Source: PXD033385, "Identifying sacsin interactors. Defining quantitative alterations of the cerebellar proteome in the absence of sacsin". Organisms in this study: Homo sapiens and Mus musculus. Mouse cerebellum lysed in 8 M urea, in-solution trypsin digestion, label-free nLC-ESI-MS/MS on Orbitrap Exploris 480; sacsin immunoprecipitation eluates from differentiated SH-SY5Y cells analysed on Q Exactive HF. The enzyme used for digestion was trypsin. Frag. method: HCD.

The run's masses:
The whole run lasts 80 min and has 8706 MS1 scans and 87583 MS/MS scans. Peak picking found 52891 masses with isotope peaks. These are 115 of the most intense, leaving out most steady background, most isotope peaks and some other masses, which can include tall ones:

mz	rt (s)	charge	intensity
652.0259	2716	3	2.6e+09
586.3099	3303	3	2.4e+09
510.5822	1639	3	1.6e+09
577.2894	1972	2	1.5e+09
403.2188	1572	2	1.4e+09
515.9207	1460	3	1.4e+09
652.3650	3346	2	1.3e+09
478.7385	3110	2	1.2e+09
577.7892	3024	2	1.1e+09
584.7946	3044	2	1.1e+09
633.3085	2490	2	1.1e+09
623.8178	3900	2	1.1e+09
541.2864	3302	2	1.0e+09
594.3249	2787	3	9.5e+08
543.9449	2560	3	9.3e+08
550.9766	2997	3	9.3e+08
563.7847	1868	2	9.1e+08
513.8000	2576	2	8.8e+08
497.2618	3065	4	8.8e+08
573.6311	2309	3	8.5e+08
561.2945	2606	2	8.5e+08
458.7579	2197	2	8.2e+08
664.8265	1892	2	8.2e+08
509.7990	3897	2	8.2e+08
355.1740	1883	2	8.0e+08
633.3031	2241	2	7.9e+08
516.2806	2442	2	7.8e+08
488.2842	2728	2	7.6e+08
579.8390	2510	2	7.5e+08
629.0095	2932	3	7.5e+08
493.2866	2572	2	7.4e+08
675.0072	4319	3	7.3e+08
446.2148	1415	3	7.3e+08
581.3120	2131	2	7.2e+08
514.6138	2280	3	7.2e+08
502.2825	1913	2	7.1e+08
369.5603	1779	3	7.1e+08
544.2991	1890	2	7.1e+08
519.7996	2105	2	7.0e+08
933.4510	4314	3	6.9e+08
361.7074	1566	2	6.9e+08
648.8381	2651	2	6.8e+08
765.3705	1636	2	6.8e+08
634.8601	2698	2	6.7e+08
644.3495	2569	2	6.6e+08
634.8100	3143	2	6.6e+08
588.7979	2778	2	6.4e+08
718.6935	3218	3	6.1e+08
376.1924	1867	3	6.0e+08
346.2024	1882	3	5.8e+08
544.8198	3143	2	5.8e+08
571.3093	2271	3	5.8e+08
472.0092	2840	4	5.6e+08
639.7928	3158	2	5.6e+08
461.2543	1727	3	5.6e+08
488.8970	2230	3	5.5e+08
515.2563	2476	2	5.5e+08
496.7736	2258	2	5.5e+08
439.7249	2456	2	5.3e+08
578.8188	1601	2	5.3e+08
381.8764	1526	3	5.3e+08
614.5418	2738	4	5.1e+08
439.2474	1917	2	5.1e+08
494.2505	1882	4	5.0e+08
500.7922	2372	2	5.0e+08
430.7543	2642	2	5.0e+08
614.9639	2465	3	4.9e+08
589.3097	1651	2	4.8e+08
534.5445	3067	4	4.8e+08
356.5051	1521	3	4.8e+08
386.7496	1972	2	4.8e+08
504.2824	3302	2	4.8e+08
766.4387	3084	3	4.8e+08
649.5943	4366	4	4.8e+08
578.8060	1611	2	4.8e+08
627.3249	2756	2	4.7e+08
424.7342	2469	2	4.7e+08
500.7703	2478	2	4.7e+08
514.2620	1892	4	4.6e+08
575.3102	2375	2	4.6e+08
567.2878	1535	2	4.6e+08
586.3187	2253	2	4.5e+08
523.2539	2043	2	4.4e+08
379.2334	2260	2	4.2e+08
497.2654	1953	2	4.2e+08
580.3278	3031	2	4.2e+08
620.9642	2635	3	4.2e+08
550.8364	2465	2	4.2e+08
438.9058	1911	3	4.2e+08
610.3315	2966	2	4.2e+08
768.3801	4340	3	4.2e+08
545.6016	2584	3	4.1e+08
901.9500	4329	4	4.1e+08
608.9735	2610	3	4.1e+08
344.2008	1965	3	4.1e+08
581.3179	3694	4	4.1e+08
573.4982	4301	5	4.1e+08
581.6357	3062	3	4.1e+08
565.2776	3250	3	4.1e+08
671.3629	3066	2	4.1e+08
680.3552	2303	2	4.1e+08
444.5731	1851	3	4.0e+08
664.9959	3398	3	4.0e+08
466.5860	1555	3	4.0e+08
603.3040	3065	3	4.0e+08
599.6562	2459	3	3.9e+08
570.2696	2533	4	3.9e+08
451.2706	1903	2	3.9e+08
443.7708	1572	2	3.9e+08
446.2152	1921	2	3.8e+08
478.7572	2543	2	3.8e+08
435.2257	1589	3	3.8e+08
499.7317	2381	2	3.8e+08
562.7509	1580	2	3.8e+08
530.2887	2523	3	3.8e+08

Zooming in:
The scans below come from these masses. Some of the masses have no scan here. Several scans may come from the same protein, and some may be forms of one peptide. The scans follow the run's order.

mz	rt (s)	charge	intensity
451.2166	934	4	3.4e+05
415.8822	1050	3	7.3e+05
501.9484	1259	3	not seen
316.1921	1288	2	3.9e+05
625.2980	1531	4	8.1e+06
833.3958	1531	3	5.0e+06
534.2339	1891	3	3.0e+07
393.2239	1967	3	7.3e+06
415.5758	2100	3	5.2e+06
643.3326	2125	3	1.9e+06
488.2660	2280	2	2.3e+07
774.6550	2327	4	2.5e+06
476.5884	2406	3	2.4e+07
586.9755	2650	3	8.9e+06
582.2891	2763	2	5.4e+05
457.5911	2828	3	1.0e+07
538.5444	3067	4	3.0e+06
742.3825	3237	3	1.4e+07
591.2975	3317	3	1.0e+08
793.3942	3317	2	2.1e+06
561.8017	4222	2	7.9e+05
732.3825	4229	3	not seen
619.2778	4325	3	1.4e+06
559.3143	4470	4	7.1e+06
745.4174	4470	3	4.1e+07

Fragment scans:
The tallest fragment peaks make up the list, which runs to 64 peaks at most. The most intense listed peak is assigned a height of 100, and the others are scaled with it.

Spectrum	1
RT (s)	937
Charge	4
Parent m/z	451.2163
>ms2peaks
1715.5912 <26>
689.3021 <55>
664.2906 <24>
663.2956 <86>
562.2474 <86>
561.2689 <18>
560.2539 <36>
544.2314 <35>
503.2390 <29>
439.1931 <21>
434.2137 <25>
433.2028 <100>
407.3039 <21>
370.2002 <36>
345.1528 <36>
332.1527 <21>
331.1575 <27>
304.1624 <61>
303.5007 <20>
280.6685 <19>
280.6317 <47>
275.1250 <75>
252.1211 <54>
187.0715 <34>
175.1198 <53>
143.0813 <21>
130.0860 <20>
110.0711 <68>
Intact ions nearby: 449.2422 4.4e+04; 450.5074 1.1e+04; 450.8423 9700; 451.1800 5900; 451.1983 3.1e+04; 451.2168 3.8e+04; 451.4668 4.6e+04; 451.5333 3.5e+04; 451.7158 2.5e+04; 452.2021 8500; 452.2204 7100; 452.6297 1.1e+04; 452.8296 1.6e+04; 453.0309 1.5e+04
Candidate: none found

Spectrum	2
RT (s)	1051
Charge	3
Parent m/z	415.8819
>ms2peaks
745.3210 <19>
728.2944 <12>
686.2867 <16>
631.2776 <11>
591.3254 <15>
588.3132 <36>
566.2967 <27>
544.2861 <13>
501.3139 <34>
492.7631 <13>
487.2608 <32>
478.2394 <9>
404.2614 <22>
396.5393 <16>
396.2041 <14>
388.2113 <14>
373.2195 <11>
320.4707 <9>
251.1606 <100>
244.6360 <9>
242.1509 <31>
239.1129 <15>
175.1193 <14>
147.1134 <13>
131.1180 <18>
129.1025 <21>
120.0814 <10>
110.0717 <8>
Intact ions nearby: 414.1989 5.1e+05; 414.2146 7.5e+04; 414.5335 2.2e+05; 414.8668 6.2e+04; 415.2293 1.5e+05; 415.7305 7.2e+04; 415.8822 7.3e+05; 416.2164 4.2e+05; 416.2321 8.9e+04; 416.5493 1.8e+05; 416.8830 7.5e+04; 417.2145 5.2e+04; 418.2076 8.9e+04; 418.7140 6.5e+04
Candidate: NFRPDDPTRK - firm
Peak identities:
y1 147.1134
y3 404.2614
y4 501.3139
y4++ 251.1606
y8++ 492.7631
y9++ 566.2967
b6 745.3210
y1-H2O 129.1025
y4-H2O++ 242.1509
b6-NH3 728.2944
immonium F 120.0814

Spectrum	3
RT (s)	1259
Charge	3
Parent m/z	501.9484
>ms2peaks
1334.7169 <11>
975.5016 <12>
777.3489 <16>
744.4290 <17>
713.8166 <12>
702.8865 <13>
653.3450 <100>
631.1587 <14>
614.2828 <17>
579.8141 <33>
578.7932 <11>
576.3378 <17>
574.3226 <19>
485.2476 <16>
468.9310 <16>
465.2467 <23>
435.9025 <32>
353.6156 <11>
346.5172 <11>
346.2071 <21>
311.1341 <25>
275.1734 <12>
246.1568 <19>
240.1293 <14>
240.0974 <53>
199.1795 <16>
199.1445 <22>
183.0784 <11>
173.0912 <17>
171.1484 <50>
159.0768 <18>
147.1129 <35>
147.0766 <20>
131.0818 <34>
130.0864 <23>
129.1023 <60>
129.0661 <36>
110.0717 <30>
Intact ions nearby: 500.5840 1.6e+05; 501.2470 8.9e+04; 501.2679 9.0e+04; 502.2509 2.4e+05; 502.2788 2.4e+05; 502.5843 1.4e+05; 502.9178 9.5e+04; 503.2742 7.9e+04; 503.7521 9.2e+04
Candidate: VVFTKPVRDSEAR - fair
Peak identities:
y2 246.1568
y8++ 465.2467
y10++ 579.8141
y11++ 653.3450
y11+++ 435.9025
y12++ 702.8865
b2 199.1445
b3 346.2071
a2 171.1484

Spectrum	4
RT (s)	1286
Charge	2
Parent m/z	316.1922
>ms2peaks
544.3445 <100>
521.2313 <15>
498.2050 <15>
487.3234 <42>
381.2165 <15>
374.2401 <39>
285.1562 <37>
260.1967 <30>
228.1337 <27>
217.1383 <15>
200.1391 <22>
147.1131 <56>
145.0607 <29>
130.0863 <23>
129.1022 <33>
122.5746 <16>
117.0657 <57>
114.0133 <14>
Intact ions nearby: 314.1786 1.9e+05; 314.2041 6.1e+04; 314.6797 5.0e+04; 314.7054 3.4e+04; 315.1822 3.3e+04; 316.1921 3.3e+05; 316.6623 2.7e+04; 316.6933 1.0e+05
Candidate: unknown

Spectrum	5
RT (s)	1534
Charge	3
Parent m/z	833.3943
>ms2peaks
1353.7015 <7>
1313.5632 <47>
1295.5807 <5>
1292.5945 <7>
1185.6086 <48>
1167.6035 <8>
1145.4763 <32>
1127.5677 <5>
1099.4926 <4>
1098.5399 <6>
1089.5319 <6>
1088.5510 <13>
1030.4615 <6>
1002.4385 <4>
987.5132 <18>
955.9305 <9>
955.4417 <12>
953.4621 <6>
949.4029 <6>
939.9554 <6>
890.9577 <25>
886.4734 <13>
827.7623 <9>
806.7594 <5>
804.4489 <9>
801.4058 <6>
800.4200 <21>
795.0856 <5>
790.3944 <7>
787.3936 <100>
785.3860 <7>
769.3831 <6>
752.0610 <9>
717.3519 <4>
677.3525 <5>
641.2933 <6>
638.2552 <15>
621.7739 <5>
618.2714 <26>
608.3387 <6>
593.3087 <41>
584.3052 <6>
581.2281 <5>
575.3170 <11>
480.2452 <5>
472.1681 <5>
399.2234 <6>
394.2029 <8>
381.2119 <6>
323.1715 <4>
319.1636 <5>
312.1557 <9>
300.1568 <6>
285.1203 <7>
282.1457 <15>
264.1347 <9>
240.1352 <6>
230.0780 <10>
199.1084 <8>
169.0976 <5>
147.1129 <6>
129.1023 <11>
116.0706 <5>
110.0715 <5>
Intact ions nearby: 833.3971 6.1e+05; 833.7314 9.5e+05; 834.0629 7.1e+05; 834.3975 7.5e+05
Candidate: GGDMSEEKPVDPAPTTVPDGENKK - good
Peak identities:
y1 147.1129
y5 575.3170
y7 787.3936
y7++ 394.2029
y8 886.4734
y9 987.5132
y10 1088.5510
y11 1185.6086
y11++ 593.3087
y13 1353.7015
y13++ 677.3525
b3 230.0780
b10 1030.4615
b11 1145.4763
b12++ 621.7739
b13 1313.5632
y1-H2O 129.1023
y7-H2O 769.3831
y11-H2O 1167.6035
y11-H2O++ 584.3052
b13-H2O 1295.5807
int(PA) 169.0976
int(PT) 199.1084
int(PTT-H2O) 282.1457
int(PTT) 300.1568
int(PVD) 312.1557
int(PTTV) 399.2234
int(PVDPA) 480.2452
int(PDGENK) 641.2933

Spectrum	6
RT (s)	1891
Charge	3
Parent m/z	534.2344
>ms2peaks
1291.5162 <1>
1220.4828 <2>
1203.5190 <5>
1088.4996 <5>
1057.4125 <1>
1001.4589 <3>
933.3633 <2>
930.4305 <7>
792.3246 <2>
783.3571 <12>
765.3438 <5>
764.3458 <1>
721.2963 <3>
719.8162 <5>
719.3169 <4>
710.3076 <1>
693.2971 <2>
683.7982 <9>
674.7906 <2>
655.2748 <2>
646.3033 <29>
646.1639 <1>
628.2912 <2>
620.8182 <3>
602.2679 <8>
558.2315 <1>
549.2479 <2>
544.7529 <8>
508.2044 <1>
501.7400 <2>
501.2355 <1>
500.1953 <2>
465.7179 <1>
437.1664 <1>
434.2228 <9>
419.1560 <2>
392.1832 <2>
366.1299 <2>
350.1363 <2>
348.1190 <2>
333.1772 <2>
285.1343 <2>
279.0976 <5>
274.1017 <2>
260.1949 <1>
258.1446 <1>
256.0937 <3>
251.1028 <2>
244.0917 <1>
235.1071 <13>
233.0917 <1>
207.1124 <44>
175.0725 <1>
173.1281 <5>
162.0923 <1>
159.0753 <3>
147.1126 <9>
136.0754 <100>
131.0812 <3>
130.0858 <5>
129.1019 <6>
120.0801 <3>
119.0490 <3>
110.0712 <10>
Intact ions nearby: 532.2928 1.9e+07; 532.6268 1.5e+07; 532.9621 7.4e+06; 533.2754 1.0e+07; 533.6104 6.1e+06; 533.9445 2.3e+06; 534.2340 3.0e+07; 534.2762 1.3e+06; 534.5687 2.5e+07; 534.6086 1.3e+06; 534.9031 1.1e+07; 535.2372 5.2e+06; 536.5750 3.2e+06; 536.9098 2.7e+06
Candidate: YAYDSAFHPDTGEK - firm
Peak identities:
y1 147.1126
y3 333.1772
y4 434.2228
y5 549.2479
y6 646.3033
y7 783.3571
y7++ 392.1832
y8 930.4305
y8++ 465.7179
y9 1001.4589
y9++ 501.2355
y10 1088.4996
y10++ 544.7529
y11 1203.5190
y11++ 602.2679
y12++ 683.7982
y13++ 719.3169
b2 235.1071
y1-H2O 129.1019
y1-NH3 130.0858
y2-H2O 258.1446
y6-H2O 628.2912
y7-H2O 765.3438
y12-H2O++ 674.7906
y13-H2O++ 710.3076
a2 207.1124
int(SA-CO) 131.0812
int(SA) 159.0753
int(YD-CO) 251.1028
int(DSA-H2O) 256.0937
int(DSA) 274.1017
int(YD) 279.0976
int(FH) 285.1343
int(YDS-H2O) 348.1190
int(AYD) 350.1363
int(YDS) 366.1299
int(AYDS) 437.1664
int(PDTGE) 500.1953
immonium H 110.0712
immonium F 120.0801
immonium Y 136.0754
y9++ isotope 501.7400
y13++ isotope 719.8162

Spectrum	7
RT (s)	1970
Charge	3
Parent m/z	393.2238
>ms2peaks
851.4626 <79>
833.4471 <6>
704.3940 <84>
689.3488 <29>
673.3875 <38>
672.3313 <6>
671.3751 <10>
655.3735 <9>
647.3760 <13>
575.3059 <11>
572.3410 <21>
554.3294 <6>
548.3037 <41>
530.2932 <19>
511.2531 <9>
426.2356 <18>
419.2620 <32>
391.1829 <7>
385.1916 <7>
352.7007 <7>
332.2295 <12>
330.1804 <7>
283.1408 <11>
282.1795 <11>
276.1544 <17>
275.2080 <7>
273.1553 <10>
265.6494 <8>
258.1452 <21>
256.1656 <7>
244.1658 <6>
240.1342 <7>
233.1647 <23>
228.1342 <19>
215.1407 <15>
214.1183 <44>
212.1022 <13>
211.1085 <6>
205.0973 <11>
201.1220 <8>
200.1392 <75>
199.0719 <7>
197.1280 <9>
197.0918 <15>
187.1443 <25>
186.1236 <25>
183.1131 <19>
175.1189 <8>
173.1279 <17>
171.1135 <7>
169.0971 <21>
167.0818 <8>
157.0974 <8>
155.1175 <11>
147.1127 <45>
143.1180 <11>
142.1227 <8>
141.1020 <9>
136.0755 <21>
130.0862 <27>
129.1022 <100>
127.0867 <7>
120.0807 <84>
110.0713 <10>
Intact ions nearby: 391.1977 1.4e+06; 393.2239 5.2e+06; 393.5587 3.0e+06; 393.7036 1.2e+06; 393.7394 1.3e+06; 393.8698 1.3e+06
Candidate: VNIFGVESGKK - firm
Peak identities:
y1 147.1127
y2 275.2080
y3 332.2295
y4 419.2620
y5 548.3037
y6 647.3760
y7 704.3940
y7++ 352.7007
y8 851.4626
y8++ 426.2356
b2 214.1183
y1-H2O 129.1022
y1-NH3 130.0862
y5-H2O 530.2932
y5-H2O++ 265.6494
y8-H2O 833.4471
b2-NH3 197.0918
a2 186.1236
int(GV) 157.0974
int(NI-CO) 200.1392
int(FG) 205.0973
int(NI) 228.1342
int(SGK) 273.1553
immonium F 120.0807

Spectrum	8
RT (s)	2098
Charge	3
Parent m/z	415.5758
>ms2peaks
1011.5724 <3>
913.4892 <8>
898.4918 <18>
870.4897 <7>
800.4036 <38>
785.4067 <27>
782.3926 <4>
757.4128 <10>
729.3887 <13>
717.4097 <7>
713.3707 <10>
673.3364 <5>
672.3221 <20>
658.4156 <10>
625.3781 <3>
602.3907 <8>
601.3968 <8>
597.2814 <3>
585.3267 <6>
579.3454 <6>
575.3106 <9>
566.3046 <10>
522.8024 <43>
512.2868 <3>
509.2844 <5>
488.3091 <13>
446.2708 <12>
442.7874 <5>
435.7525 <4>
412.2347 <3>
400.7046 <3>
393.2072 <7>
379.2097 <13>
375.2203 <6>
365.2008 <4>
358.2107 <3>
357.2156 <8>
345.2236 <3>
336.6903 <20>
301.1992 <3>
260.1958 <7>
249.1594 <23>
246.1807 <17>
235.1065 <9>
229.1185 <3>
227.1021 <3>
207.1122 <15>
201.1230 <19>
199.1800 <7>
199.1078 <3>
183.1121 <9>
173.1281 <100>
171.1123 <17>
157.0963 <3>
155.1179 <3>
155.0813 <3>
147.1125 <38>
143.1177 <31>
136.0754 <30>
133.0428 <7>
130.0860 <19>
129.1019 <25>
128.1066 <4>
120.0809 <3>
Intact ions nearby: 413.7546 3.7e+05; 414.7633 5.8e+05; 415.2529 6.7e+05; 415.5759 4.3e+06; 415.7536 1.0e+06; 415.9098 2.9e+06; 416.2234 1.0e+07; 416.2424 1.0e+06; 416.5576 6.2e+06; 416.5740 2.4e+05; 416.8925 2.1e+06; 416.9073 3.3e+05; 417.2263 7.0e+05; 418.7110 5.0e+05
Candidate: SLC[Carbamidomethyl]LRQNLIK - firm
Peak identities:
y1 147.1125
y2 260.1958
y7++ 442.7874
y8++ 522.8024
y9++ 579.3454
b2 201.1230
y1-H2O 129.1019
y1-NH3 130.0860
b2-H2O 183.1121
a2 173.1281
immonium C(cam) 133.0428
Probable co-eluting peptide: VAYISFGPHAGK, 3+, precursor 416.22. Ions: b2 171.1123, y5 509.2844, y6 566.3046, y7 713.3707, y8 800.4036, y9 913.4892

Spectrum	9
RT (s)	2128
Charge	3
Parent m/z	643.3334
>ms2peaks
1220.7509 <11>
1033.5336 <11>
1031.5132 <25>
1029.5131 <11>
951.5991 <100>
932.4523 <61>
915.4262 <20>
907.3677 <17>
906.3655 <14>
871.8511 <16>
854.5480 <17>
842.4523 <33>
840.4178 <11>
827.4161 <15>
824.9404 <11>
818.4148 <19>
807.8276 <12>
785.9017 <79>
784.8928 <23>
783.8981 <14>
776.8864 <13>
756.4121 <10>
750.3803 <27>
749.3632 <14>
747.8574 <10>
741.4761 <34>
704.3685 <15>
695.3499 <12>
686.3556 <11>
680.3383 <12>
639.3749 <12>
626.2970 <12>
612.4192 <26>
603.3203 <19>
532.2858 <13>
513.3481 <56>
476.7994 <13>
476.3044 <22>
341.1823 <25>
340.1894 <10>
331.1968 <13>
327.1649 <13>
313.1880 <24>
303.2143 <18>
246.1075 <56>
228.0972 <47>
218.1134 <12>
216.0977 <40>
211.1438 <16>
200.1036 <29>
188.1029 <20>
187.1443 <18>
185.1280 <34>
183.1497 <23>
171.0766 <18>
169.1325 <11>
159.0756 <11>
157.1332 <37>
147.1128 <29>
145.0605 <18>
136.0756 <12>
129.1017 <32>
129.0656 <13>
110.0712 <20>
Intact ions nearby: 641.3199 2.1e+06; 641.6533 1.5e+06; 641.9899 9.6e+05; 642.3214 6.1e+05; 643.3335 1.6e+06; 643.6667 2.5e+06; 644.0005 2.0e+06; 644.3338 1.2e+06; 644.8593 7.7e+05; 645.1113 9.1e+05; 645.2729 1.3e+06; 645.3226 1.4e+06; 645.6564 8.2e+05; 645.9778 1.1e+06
Candidate: NTNSSM[Oxidation]GPATPLEVPLRK - firm
Peak identities:
y1 147.1128
y2 303.2143
y4 513.3481
y5 612.4192
y7 854.5480
y8 951.5991
y8++ 476.3044
y11 1220.7509
y12++ 639.3749
y14++ 756.4121
b2 216.0977
y1-H2O 129.1017
a2 188.1029
int(GPAT) 327.1649
int(PLE) 340.1894

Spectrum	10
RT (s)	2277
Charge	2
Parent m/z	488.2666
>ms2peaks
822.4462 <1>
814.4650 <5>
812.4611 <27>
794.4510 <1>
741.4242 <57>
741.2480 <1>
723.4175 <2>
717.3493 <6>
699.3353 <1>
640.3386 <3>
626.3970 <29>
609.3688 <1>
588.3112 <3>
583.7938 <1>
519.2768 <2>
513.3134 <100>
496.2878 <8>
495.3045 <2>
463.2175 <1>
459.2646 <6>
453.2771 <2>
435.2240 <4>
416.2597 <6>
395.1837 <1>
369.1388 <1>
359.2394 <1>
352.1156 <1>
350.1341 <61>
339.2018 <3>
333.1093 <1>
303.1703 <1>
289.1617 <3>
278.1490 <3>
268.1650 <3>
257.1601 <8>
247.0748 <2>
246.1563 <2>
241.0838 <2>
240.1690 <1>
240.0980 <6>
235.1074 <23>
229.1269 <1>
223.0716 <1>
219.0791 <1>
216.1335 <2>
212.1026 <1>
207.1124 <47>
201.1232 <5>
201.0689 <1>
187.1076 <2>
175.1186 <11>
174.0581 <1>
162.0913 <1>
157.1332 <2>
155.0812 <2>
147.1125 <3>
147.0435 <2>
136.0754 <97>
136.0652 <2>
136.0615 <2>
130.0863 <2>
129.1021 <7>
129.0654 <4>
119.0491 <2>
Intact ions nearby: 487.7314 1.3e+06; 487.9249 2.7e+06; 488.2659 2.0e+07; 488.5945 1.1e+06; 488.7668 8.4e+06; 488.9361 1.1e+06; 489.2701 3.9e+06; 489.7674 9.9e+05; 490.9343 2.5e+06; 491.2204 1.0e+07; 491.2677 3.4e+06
Candidate: YADLPGIAR - firm
Peak identities:
y1 175.1186
y2 246.1563
y3 359.2394
y4 416.2597
y5 513.3134
y5++ 257.1601
y6 626.3970
y7 741.4242
y8 812.4611
b2 235.1074
b3 350.1341
b4 463.2175
y2-NH3 229.1269
y5-NH3 496.2878
y6-NH3 609.3688
y7-H2O 723.4175
y8-H2O 794.4510
a2 207.1124
a4 435.2240
int(PG) 155.0812
int(LPG) 268.1650
int(PGIA) 339.2018
immonium Y 136.0754

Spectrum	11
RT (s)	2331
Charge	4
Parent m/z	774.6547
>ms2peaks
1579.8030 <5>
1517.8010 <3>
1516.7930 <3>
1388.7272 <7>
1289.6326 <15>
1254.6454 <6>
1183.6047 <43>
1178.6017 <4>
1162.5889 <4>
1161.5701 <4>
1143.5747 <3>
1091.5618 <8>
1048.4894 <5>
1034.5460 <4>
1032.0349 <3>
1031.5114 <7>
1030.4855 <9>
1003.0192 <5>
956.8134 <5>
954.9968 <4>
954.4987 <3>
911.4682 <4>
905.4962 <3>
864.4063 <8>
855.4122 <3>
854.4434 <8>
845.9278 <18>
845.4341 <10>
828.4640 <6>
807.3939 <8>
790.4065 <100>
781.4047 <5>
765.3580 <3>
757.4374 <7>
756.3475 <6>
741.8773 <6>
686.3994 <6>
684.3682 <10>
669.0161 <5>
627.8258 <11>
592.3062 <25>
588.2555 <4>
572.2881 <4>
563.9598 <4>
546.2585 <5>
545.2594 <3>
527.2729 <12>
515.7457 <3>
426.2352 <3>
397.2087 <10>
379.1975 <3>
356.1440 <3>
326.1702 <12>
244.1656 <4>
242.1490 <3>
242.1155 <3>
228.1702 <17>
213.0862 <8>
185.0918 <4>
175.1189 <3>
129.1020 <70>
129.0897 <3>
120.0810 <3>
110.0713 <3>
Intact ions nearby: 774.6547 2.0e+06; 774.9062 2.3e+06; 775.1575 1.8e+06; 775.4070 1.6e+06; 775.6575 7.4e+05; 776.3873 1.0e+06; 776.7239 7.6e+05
Candidate: VKPPPSPTTEGPSLQPDLAPEEAAGTQRPK - firm
Peak identities:
y2 244.1656
y6 686.3994
y7 757.4374
y8 828.4640
y11 1183.6047
y11++ 592.3062
y12 1254.6454
y12++ 627.8258
y13++ 684.3682
y14++ 741.8773
y15 1579.8030
y15++ 790.4065
y15+++ 527.2729
y16++ 854.4434
y18++ 954.4987
y19++ 1003.0192
y19+++ 669.0161
y20++ 1031.5114
y28+++ 956.8134
b2 228.1702
b9 905.4962
b10 1034.5460
b11 1091.5618
b14 1388.7272
b15 1516.7930
y1-H2O 129.1020
y15-H2O++ 781.4047
y16-H2O++ 845.4341
y16-NH3++ 845.9278
b23-NH3++ 1161.5701
int(PS) 185.0918
int(PD) 213.0862
int(GPS) 242.1155
int(LQ) 242.1490
int(PDL) 326.1702
int(PEE) 356.1440
int(PPPS) 379.1975
int(PDLA) 397.2087
int(PSLQ) 426.2352
y18++ isotope 954.9968
b15 isotope 1517.8010

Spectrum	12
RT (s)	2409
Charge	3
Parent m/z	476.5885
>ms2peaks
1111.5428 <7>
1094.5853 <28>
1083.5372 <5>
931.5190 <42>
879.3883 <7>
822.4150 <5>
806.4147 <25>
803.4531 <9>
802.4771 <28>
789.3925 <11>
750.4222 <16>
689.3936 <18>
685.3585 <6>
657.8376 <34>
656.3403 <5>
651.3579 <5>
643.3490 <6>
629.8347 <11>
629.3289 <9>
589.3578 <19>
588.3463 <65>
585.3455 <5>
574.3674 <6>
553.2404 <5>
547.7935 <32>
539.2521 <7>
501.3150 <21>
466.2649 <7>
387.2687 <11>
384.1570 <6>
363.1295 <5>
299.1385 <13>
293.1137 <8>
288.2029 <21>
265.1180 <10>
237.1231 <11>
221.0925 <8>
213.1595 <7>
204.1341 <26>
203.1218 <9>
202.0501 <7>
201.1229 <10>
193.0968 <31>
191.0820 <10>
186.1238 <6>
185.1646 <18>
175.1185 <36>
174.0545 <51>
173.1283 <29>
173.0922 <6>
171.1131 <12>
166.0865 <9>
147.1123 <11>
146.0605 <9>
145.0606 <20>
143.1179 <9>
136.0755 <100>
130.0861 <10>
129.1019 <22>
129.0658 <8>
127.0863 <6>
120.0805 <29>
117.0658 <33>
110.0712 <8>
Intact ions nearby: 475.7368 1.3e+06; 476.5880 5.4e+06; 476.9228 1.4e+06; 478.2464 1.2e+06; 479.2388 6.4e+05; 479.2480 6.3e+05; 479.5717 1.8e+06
Candidate: IGYYEIDRTIGK - firm
Peak identities:
y1 147.1123
y2 204.1341
y5 574.3674
y6 689.3936
y7 802.4771
y8 931.5190
y8++ 466.2649
y9 1094.5853
y9++ 547.7935
y10++ 629.3289
y11++ 657.8376
b2 171.1131
b9 1111.5428
y1-H2O 129.1019
y1-NH3 130.0861
y2-H2O 186.1238
y4-NH3++ 201.1229
a2 143.1179
int(GYY) 384.1570
immonium Y 136.0755
y10++ isotope 629.8347

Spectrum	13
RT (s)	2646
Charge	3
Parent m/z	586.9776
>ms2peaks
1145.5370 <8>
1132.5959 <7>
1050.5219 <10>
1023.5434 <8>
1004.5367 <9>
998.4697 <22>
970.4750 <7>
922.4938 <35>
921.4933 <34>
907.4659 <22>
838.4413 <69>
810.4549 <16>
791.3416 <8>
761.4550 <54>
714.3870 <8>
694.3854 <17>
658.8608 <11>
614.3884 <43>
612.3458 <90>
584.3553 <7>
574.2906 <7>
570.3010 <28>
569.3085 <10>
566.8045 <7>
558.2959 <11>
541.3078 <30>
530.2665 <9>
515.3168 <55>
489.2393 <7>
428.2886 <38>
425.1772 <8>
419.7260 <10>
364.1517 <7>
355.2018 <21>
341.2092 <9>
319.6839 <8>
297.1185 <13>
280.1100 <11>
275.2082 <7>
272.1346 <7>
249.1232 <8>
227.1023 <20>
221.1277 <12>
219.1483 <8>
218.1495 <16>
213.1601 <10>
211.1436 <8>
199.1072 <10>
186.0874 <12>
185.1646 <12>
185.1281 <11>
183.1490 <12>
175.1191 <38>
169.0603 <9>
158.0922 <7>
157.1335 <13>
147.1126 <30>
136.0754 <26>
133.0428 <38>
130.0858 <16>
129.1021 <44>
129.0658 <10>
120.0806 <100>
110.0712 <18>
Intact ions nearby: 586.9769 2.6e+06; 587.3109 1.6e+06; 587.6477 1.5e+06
Candidate: LVRGDAPEC[Carbamidomethyl]FVSPLAK - firm
Peak identities:
y1 147.1126
y2 218.1495
y4 428.2886
y5 515.3168
y6 614.3884
y7 761.4550
y8 921.4933
y9 1050.5219
y10++ 574.2906
b2 213.1601
b5 541.3078
b6 612.3458
b7++ 355.2018
b8 838.4413
b8++ 419.7260
b9 998.4697
b10 1145.5370
y1-H2O 129.1021
y1-NH3 130.0858
a2 185.1646
a9 970.4750
int(LA-CO) 157.1335
int(PL-CO) 183.1490
int(LA) 185.1281
int(PE-CO) 199.1072
int(PL) 211.1436
int(PE) 227.1023
immonium F 120.0806
immonium C(cam) 133.0428
y8 isotope 922.4938

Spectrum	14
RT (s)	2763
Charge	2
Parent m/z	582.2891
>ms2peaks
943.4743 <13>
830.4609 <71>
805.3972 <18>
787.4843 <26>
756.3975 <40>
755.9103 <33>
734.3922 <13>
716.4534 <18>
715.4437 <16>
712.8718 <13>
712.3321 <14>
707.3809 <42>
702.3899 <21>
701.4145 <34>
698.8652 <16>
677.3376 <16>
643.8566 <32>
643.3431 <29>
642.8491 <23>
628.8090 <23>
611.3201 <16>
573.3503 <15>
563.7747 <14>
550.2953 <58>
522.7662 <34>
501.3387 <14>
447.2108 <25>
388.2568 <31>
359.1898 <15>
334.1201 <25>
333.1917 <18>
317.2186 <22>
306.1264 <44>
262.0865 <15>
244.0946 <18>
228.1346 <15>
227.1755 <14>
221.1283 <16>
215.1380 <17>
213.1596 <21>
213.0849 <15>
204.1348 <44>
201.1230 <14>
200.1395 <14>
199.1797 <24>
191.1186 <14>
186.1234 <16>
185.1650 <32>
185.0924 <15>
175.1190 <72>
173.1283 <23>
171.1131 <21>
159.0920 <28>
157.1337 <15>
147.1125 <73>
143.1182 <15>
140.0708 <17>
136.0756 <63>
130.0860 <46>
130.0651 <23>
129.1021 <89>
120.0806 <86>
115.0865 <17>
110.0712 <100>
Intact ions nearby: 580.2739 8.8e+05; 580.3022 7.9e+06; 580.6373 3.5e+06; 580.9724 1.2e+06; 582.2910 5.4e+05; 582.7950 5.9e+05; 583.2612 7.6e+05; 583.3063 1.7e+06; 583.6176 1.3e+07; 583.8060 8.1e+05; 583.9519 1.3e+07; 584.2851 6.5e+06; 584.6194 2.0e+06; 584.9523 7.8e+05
Candidate: M[Oxidation]WEEAIALGK - firm
Peak identities:
y1 147.1125
y2 204.1348
y3 317.2186
y4 388.2568
y5 501.3387
y7 701.4145
y8 830.4609
b2 334.1201
y1-H2O 129.1021
y1-NH3 130.0860
y2-H2O 186.1234
b6-CH4SO 712.3321
a2 306.1264
p-CH4SO++ 550.2953
immonium W 159.0920

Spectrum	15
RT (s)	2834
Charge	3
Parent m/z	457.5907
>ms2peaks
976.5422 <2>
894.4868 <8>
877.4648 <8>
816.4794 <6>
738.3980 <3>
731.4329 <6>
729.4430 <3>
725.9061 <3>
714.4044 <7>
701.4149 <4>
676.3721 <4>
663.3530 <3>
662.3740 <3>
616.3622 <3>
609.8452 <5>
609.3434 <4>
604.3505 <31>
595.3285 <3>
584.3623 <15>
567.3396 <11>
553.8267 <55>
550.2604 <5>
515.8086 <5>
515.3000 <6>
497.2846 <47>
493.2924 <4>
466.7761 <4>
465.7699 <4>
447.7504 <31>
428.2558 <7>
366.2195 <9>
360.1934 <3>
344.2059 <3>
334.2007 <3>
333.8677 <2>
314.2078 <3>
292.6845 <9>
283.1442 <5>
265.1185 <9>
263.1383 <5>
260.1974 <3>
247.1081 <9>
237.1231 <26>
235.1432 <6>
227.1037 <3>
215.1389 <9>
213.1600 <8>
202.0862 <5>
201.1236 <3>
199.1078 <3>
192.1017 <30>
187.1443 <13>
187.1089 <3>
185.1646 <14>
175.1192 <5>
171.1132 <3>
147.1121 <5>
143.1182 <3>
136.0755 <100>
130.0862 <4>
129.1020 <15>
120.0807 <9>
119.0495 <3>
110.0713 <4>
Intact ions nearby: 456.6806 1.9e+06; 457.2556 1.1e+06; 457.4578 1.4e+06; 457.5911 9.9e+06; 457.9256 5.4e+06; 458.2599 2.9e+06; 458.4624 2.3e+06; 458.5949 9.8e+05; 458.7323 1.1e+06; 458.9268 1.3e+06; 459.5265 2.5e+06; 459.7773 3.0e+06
Candidate: YTIVYFPVRGR - firm
Peak identities:
y1 175.1192
y5 584.3623
y5++ 292.6845
y6 731.4329
y6++ 366.2195
y7 894.4868
y7++ 447.7504
y8++ 497.2846
y9++ 553.8267
y10++ 604.3505
b2 265.1185
y5-NH3 567.3396
y6-NH3 714.4044
y7-NH3 877.4648
y8-NH3 976.5422
b2-H2O 247.1081
b3-H2O 360.1934
a2 237.1231
int(IV-CO) 185.1646
int(TI-CO) 187.1443
int(IV) 213.1600
int(TI) 215.1389
int(VY-CO) 235.1432
int(VY) 263.1383
int(TIV) 314.2078
immonium F 120.0807
immonium Y 136.0755

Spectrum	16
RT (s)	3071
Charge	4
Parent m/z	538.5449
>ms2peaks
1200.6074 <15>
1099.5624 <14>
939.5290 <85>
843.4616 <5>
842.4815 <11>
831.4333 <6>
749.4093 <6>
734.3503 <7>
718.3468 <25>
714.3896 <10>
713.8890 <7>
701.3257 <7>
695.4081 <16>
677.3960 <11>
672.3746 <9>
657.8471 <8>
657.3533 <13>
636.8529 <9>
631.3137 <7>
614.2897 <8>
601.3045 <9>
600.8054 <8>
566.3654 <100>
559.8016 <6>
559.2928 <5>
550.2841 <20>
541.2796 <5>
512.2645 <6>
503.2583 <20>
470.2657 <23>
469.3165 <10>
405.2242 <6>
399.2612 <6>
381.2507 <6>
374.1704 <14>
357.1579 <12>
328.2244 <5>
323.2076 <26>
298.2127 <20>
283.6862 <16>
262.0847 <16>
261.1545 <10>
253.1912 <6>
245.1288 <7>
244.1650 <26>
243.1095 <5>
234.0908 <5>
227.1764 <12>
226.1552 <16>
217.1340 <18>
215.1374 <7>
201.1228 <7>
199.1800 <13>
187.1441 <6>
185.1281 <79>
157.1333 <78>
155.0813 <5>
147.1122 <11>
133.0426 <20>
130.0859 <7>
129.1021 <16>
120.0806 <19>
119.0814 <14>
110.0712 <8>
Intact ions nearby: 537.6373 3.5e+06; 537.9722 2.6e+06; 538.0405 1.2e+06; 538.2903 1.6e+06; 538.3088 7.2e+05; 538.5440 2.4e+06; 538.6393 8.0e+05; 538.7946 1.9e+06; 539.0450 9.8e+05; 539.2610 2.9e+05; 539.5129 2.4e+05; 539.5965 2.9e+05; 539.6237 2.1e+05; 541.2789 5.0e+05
Candidate: ALP[Oxidation]GHLKPFETLLSQNQGGK - speculative
Peak identities:
y1 147.1122
y3 261.1545
y5 503.2583
y6 631.3137
y7 718.3468
y8 831.4333
b2 185.1281
y1-H2O 129.1021
y1-NH3 130.0859
y6-NH3 614.2897
y7-NH3 701.3257
a2 157.1333
int(QGG) 243.1095
int(TLL) 328.2244
int(PFE) 374.1704
immonium H 110.0712
immonium F 120.0806

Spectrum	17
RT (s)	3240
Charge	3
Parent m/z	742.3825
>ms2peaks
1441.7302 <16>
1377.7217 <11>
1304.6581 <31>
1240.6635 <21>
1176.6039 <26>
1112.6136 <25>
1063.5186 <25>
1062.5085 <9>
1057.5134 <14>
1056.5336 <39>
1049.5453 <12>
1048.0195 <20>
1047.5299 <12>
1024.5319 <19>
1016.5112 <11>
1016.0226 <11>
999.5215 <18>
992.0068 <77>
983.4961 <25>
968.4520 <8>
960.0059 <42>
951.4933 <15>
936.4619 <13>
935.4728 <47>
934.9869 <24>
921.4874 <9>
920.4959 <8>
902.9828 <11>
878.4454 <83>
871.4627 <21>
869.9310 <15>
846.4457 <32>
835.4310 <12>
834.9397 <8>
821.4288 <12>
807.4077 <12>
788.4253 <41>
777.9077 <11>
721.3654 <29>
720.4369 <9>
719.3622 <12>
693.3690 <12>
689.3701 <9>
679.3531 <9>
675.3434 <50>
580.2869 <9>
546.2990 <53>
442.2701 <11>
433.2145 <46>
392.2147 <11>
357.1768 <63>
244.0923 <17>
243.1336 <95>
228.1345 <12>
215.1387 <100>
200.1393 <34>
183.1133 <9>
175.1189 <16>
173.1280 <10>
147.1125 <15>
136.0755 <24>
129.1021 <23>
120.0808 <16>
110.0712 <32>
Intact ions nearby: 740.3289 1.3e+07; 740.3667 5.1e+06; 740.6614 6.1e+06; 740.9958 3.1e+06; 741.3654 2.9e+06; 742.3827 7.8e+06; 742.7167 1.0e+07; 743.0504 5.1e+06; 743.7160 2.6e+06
Candidate: IENISNLHQLQM[Oxidation]LELGSNR - fair / IENLSNLHQLQM[Oxidation]LELGSNR - speculative
Peak identities under the best match:
y1 175.1189
y4 433.2145
y5 546.2990
y6 675.3434
y7 788.4253
y8 935.4728
y9 1063.5186
y10 1176.6039
y11 1304.6581
y12 1441.7302
y12++ 721.3654
y13++ 777.9077
y14++ 834.9397
y15++ 878.4454
y16++ 934.9869
y17++ 992.0068
y18++ 1056.5336
b2 243.1336
b3 357.1768
b8 921.4874
b9 1049.5453
b12++ 719.3622
y8-CH4SO 871.4627
y9-CH4SO 999.5215
y10-CH4SO 1112.6136
y10-NH3++ 580.2869
y11-CH4SO 1240.6635
y12-CH4SO 1377.7217
y12-CH4SO++ 689.3701
y15-CH4SO++ 846.4457
y15-NH3++ 869.9310
y16-CH4SO++ 902.9828
y17-CH4SO++ 960.0059
y17-NH3++ 983.4961
y18-CH4SO++ 1024.5319
y18-H2O++ 1047.5299
y18-NH3++ 1048.0195
a2 215.1387
int(NI-CO) 200.1393
int(NI) 228.1345
int(EN) 244.0923
immonium H 110.0712

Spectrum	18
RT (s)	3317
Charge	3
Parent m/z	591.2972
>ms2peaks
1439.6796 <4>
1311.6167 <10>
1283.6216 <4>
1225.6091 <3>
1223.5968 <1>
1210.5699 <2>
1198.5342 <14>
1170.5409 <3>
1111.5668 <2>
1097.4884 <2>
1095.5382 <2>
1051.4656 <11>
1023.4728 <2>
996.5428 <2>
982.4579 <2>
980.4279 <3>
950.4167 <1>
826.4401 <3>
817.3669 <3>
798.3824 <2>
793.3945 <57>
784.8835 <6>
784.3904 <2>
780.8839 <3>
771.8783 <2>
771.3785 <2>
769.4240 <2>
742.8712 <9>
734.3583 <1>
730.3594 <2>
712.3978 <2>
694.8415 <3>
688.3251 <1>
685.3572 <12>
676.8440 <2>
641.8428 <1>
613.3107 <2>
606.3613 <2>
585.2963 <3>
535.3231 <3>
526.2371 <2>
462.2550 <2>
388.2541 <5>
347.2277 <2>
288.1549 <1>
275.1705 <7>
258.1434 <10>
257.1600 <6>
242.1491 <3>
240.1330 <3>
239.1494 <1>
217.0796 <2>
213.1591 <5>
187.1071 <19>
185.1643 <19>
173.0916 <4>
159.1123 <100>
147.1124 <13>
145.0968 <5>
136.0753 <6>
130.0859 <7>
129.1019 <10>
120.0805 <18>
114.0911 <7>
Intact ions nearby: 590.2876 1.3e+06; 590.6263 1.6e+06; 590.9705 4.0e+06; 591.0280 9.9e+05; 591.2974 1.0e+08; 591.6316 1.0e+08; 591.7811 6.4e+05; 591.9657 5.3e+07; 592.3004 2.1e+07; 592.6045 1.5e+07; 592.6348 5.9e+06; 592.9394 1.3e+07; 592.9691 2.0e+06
Candidate: SVTDSIRDEYAFLQK - firm
Peak identities:
y1 147.1124
y2 275.1705
y3 388.2541
y4 535.3231
y5 606.3613
y6 769.4240
y9++ 585.2963
y10++ 641.8428
y11++ 685.3572
y12++ 742.8712
y13++ 793.3945
b2 187.1071
b3 288.1549
y1-H2O 129.1019
y1-NH3 130.0859
y2-H2O 257.1600
y2-NH3 258.1434
y11-NH3++ 676.8440
y12-NH3++ 734.3583
y13-H2O++ 784.3904
y13-NH3++ 784.8835
a2 159.1123
int(TD) 217.0796
int(LQ) 242.1491
immonium F 120.0805
immonium Y 136.0753

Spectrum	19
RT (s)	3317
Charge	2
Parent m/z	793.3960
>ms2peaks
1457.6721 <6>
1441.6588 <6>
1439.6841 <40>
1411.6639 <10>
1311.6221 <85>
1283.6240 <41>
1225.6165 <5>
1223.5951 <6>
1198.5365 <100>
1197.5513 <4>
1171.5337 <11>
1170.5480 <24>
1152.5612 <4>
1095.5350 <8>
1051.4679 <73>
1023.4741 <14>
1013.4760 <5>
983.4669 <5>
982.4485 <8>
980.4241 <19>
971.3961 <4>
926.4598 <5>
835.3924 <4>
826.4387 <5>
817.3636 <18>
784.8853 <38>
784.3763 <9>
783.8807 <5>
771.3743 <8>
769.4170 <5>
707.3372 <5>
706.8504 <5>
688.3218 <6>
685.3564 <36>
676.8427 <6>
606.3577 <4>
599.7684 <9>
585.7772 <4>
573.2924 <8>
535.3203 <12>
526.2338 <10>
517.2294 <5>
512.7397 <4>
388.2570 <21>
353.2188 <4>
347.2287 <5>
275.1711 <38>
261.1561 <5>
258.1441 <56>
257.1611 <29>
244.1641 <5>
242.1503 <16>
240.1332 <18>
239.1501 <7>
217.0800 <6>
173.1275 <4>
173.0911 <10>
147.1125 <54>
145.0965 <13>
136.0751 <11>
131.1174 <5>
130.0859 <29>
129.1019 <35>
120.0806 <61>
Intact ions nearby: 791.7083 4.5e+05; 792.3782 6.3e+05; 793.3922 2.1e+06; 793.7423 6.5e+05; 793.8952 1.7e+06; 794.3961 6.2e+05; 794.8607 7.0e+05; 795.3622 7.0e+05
Compared with scan 18, this peptide measures about 186.09 Da lighter. The two peak together, so the shorter may have broken off the longer in the ion source. The peaks in common include scan 18's y1, y2, y3, y4, y5, y6 and y11++.
Candidate: TDSIRDEYAFLQK - firm
Peak identities:
y1 147.1125
y2 275.1711
y3 388.2570
y4 535.3203
y5 606.3577
y6 769.4170
y8 1013.4760
y11++ 685.3564
b2 217.0800
b5 573.2924
b6 688.3218
b7 817.3636
b8 980.4241
b9 1051.4679
b9++ 526.2338
b10 1198.5365
b10++ 599.7684
b11 1311.6221
b12 1439.6841
y1-H2O 129.1019
y1-NH3 130.0859
y2-H2O 257.1611
y2-NH3 258.1441
y9-NH3 1152.5612
y11-NH3++ 676.8427
b9-H2O++ 517.2294
a9 1023.4741
a11 1283.6240
p-H2O++ 784.3763
p-NH3++ 784.8853
int(LQ) 242.1503
int(FL) 261.1561
immonium F 120.0806
immonium Y 136.0751

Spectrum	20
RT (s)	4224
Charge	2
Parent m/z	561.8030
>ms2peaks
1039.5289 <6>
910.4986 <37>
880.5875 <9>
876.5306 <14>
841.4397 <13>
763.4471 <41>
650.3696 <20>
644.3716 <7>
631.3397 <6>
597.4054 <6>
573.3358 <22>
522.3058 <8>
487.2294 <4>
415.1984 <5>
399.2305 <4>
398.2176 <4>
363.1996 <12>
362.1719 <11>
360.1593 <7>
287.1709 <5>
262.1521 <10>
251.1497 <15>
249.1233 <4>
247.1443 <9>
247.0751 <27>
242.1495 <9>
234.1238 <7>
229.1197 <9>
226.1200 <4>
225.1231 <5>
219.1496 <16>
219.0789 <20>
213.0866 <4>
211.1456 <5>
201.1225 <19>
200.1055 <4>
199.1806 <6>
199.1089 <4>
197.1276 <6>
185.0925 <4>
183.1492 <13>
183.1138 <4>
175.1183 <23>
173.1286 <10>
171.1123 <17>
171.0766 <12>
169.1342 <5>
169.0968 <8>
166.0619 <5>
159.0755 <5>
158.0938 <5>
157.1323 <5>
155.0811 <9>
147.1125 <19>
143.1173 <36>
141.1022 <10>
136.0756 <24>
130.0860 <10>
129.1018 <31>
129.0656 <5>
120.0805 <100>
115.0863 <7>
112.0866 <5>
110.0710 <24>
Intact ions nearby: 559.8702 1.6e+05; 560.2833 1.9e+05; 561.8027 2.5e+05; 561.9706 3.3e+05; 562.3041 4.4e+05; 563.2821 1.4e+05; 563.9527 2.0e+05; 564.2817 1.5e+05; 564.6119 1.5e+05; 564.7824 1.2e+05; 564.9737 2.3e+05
Candidate: DMILQFISR - firm
Peak identities:
y1 175.1183
y2 262.1521
y4 522.3058
y5 650.3696
y6 763.4471
y7 876.5306
b2 247.0751
b3 360.1593
y1-NH3 158.0938
a2 219.0789
immonium R-NH3 112.0866
immonium F 120.0805

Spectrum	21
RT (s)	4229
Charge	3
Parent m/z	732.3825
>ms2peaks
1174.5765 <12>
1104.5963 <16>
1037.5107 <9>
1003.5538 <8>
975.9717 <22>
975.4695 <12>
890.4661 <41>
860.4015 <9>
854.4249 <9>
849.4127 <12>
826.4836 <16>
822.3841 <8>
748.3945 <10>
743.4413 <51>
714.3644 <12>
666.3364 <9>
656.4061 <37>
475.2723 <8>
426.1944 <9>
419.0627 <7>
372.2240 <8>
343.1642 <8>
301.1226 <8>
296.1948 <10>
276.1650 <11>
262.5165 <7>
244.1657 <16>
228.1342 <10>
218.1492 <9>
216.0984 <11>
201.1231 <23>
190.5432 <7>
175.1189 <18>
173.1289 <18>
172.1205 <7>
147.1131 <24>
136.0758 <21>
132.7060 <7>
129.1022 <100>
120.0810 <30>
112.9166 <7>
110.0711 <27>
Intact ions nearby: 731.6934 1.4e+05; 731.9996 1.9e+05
Candidate: LSISGNYNLETLM[Oxidation]SPLGITR - good
Peak identities:
y1 175.1189
y2 276.1650
y6 656.4061
y7 743.4413
y7++ 372.2240
y8 890.4661
y9 1003.5538
y10 1104.5963
b2 201.1231
b8 849.4127
b3-H2O 296.1948
b11-H2O 1174.5765
a2 173.1289
int(NL) 228.1342
immonium Y 136.0758

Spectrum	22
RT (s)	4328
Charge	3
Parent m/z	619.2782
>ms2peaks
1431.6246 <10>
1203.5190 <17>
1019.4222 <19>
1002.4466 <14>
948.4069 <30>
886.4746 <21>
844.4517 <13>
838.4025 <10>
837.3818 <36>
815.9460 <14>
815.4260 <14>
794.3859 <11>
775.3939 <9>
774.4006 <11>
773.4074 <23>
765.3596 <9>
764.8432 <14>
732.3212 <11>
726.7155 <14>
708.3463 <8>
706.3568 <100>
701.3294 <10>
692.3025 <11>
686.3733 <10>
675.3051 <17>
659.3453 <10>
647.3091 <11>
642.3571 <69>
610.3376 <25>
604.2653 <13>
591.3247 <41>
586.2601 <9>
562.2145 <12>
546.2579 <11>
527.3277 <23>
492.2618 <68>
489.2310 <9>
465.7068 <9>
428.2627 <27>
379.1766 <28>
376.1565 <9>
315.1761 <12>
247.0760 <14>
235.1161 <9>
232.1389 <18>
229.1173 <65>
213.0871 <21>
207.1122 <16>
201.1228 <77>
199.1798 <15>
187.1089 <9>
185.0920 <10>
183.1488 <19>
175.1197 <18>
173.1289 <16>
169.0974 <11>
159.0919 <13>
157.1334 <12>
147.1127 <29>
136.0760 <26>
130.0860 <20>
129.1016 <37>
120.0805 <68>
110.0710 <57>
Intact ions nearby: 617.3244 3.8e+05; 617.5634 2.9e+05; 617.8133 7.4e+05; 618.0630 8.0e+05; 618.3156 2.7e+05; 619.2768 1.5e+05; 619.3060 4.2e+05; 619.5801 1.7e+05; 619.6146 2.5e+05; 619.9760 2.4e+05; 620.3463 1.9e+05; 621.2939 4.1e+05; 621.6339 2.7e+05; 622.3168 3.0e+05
Candidate: LDLM[Oxidation]DAGTDAMDVLM[Oxidation]GR - firm
Peak identities:
y1 175.1197
y2 232.1389
y3 379.1766
y4 492.2618
y5 591.3247
y6 706.3568
y7 837.3818
b2 229.1173
b4 489.2310
b5 604.2653
b6 675.3051
b7 732.3212
b9 948.4069
b10 1019.4222
y3-CH4SO 315.1761
y4-CH4SO 428.2627
y5-CH4SO 527.3277
y6-CH4SO 642.3571
b5-H2O 586.2601
a2 201.1228
a6 647.3091
int(DLM[Oxidation]) 376.1565

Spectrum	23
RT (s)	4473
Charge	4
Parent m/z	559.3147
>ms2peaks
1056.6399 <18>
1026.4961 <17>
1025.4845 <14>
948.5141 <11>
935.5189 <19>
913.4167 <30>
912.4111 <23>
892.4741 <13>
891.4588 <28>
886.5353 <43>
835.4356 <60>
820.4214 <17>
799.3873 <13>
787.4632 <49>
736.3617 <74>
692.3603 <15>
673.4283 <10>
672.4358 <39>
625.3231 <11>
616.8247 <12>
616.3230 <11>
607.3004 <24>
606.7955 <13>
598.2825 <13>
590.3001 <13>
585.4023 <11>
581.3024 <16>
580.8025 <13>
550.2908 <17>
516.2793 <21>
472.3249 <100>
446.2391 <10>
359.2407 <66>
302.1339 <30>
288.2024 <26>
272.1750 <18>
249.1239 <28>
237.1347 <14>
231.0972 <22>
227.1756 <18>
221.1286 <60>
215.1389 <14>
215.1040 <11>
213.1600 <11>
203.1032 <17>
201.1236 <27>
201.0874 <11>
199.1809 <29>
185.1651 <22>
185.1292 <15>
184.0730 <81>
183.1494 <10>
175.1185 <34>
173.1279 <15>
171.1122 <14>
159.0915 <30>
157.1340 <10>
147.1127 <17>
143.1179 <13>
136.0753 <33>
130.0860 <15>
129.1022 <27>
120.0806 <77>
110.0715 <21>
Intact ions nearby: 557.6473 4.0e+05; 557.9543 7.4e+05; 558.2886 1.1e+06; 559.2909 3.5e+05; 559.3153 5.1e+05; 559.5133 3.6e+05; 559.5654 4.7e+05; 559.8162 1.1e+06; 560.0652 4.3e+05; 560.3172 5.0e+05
Candidate: VHAELADVLTEAVVDSILAIR - firm
Peak identities:
y1 175.1185
y2 288.2024
y3 359.2407
y4 472.3249
y5 585.4023
y6 672.4358
y7 787.4632
y8 886.5353
y10 1056.6399
b2 237.1347
b7 736.3617
b8 835.4356
b9 948.5141
b12++ 625.3231
b10-H2O++ 516.2793
b11-H2O++ 580.8025
b12-H2O++ 616.3230
int(TEA) 302.1339
immonium H 110.0715
b11-H2O++ isotope 581.3024
b12-H2O++ isotope 616.8247

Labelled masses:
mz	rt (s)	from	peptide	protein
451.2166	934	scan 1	unknown	-
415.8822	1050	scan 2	NFRPDDPTRK	Dnm2
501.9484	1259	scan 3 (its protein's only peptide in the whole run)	VVFTKPVRDSEAR (uncertain)	Tssc4, if the peptide is right (rests on one peptide)
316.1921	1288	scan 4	unknown	-
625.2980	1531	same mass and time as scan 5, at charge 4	GGDMSEEKPVDPAPTTVPDGENKK	Tmx2
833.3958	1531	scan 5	GGDMSEEKPVDPAPTTVPDGENKK	Tmx2
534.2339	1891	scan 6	YAYDSAFHPDTGEK	Sfxn1
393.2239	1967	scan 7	VNIFGVESGKK	Skic8
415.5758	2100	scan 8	SLC[Carbamidomethyl]LRQNLIK	Ppp1r7
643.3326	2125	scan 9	NTNSSM[Oxidation]GPATPLEVPLRK	Tdrkh
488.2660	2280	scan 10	YADLPGIAR	Dctn2
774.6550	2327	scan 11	VKPPPSPTTEGPSLQPDLAPEEAAGTQRPK	Pakap (or a close relative)
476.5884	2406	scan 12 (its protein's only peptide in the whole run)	IGYYEIDRTIGK	Sik3 (rests on one peptide)
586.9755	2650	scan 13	LVRGDAPEC[Carbamidomethyl]FVSPLAK	Mthfd1l
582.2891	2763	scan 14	M[Oxidation]WEEAIALGK	Dock1
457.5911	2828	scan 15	YTIVYFPVRGR	Gstp1
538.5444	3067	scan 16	ALP[Oxidation]GHLKPFETLLSQNQGGK (only a guess)	Gstp1 (or a close relative), if the peptide is right
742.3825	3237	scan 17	IENISNLHQLQM[Oxidation]LELGSNR (I or L uncertain)	Ppp1r7
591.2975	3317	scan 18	SVTDSIRDEYAFLQK	Dnm1l
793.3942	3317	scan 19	TDSIRDEYAFLQK	Dnm1l
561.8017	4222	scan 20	DMILQFISR	Dnm2
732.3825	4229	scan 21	LSISGNYNLETLM[Oxidation]SPLGITR	Serpina1e
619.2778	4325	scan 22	LDLM[Oxidation]DAGTDAMDVLM[Oxidation]GR	Dnm1l
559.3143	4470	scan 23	VHAELADVLTEAVVDSILAIR	Cct6a
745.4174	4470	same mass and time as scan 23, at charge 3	VHAELADVLTEAVVDSILAIR	Cct6a

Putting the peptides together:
- Scans 2 and 20: 2 peptides of Dynamin-2 (Dnm2, P39054). These scans cover residues 158-166 and 316-325 of its 870 residues.
- Scans 8 and 17: 2 peptides of Protein phosphatase 1 regulatory subunit 7 (Ppp1r7, Q3UM45). These scans cover residues 103-112 and 180-198 of its 361 residues.
- Scans 18, 19 and 22: 3 peptides of Dynamin-1-like protein (Dnm1l, Q8K1M6). These scans cover residues 217-233 and 257-271 of its 736 residues.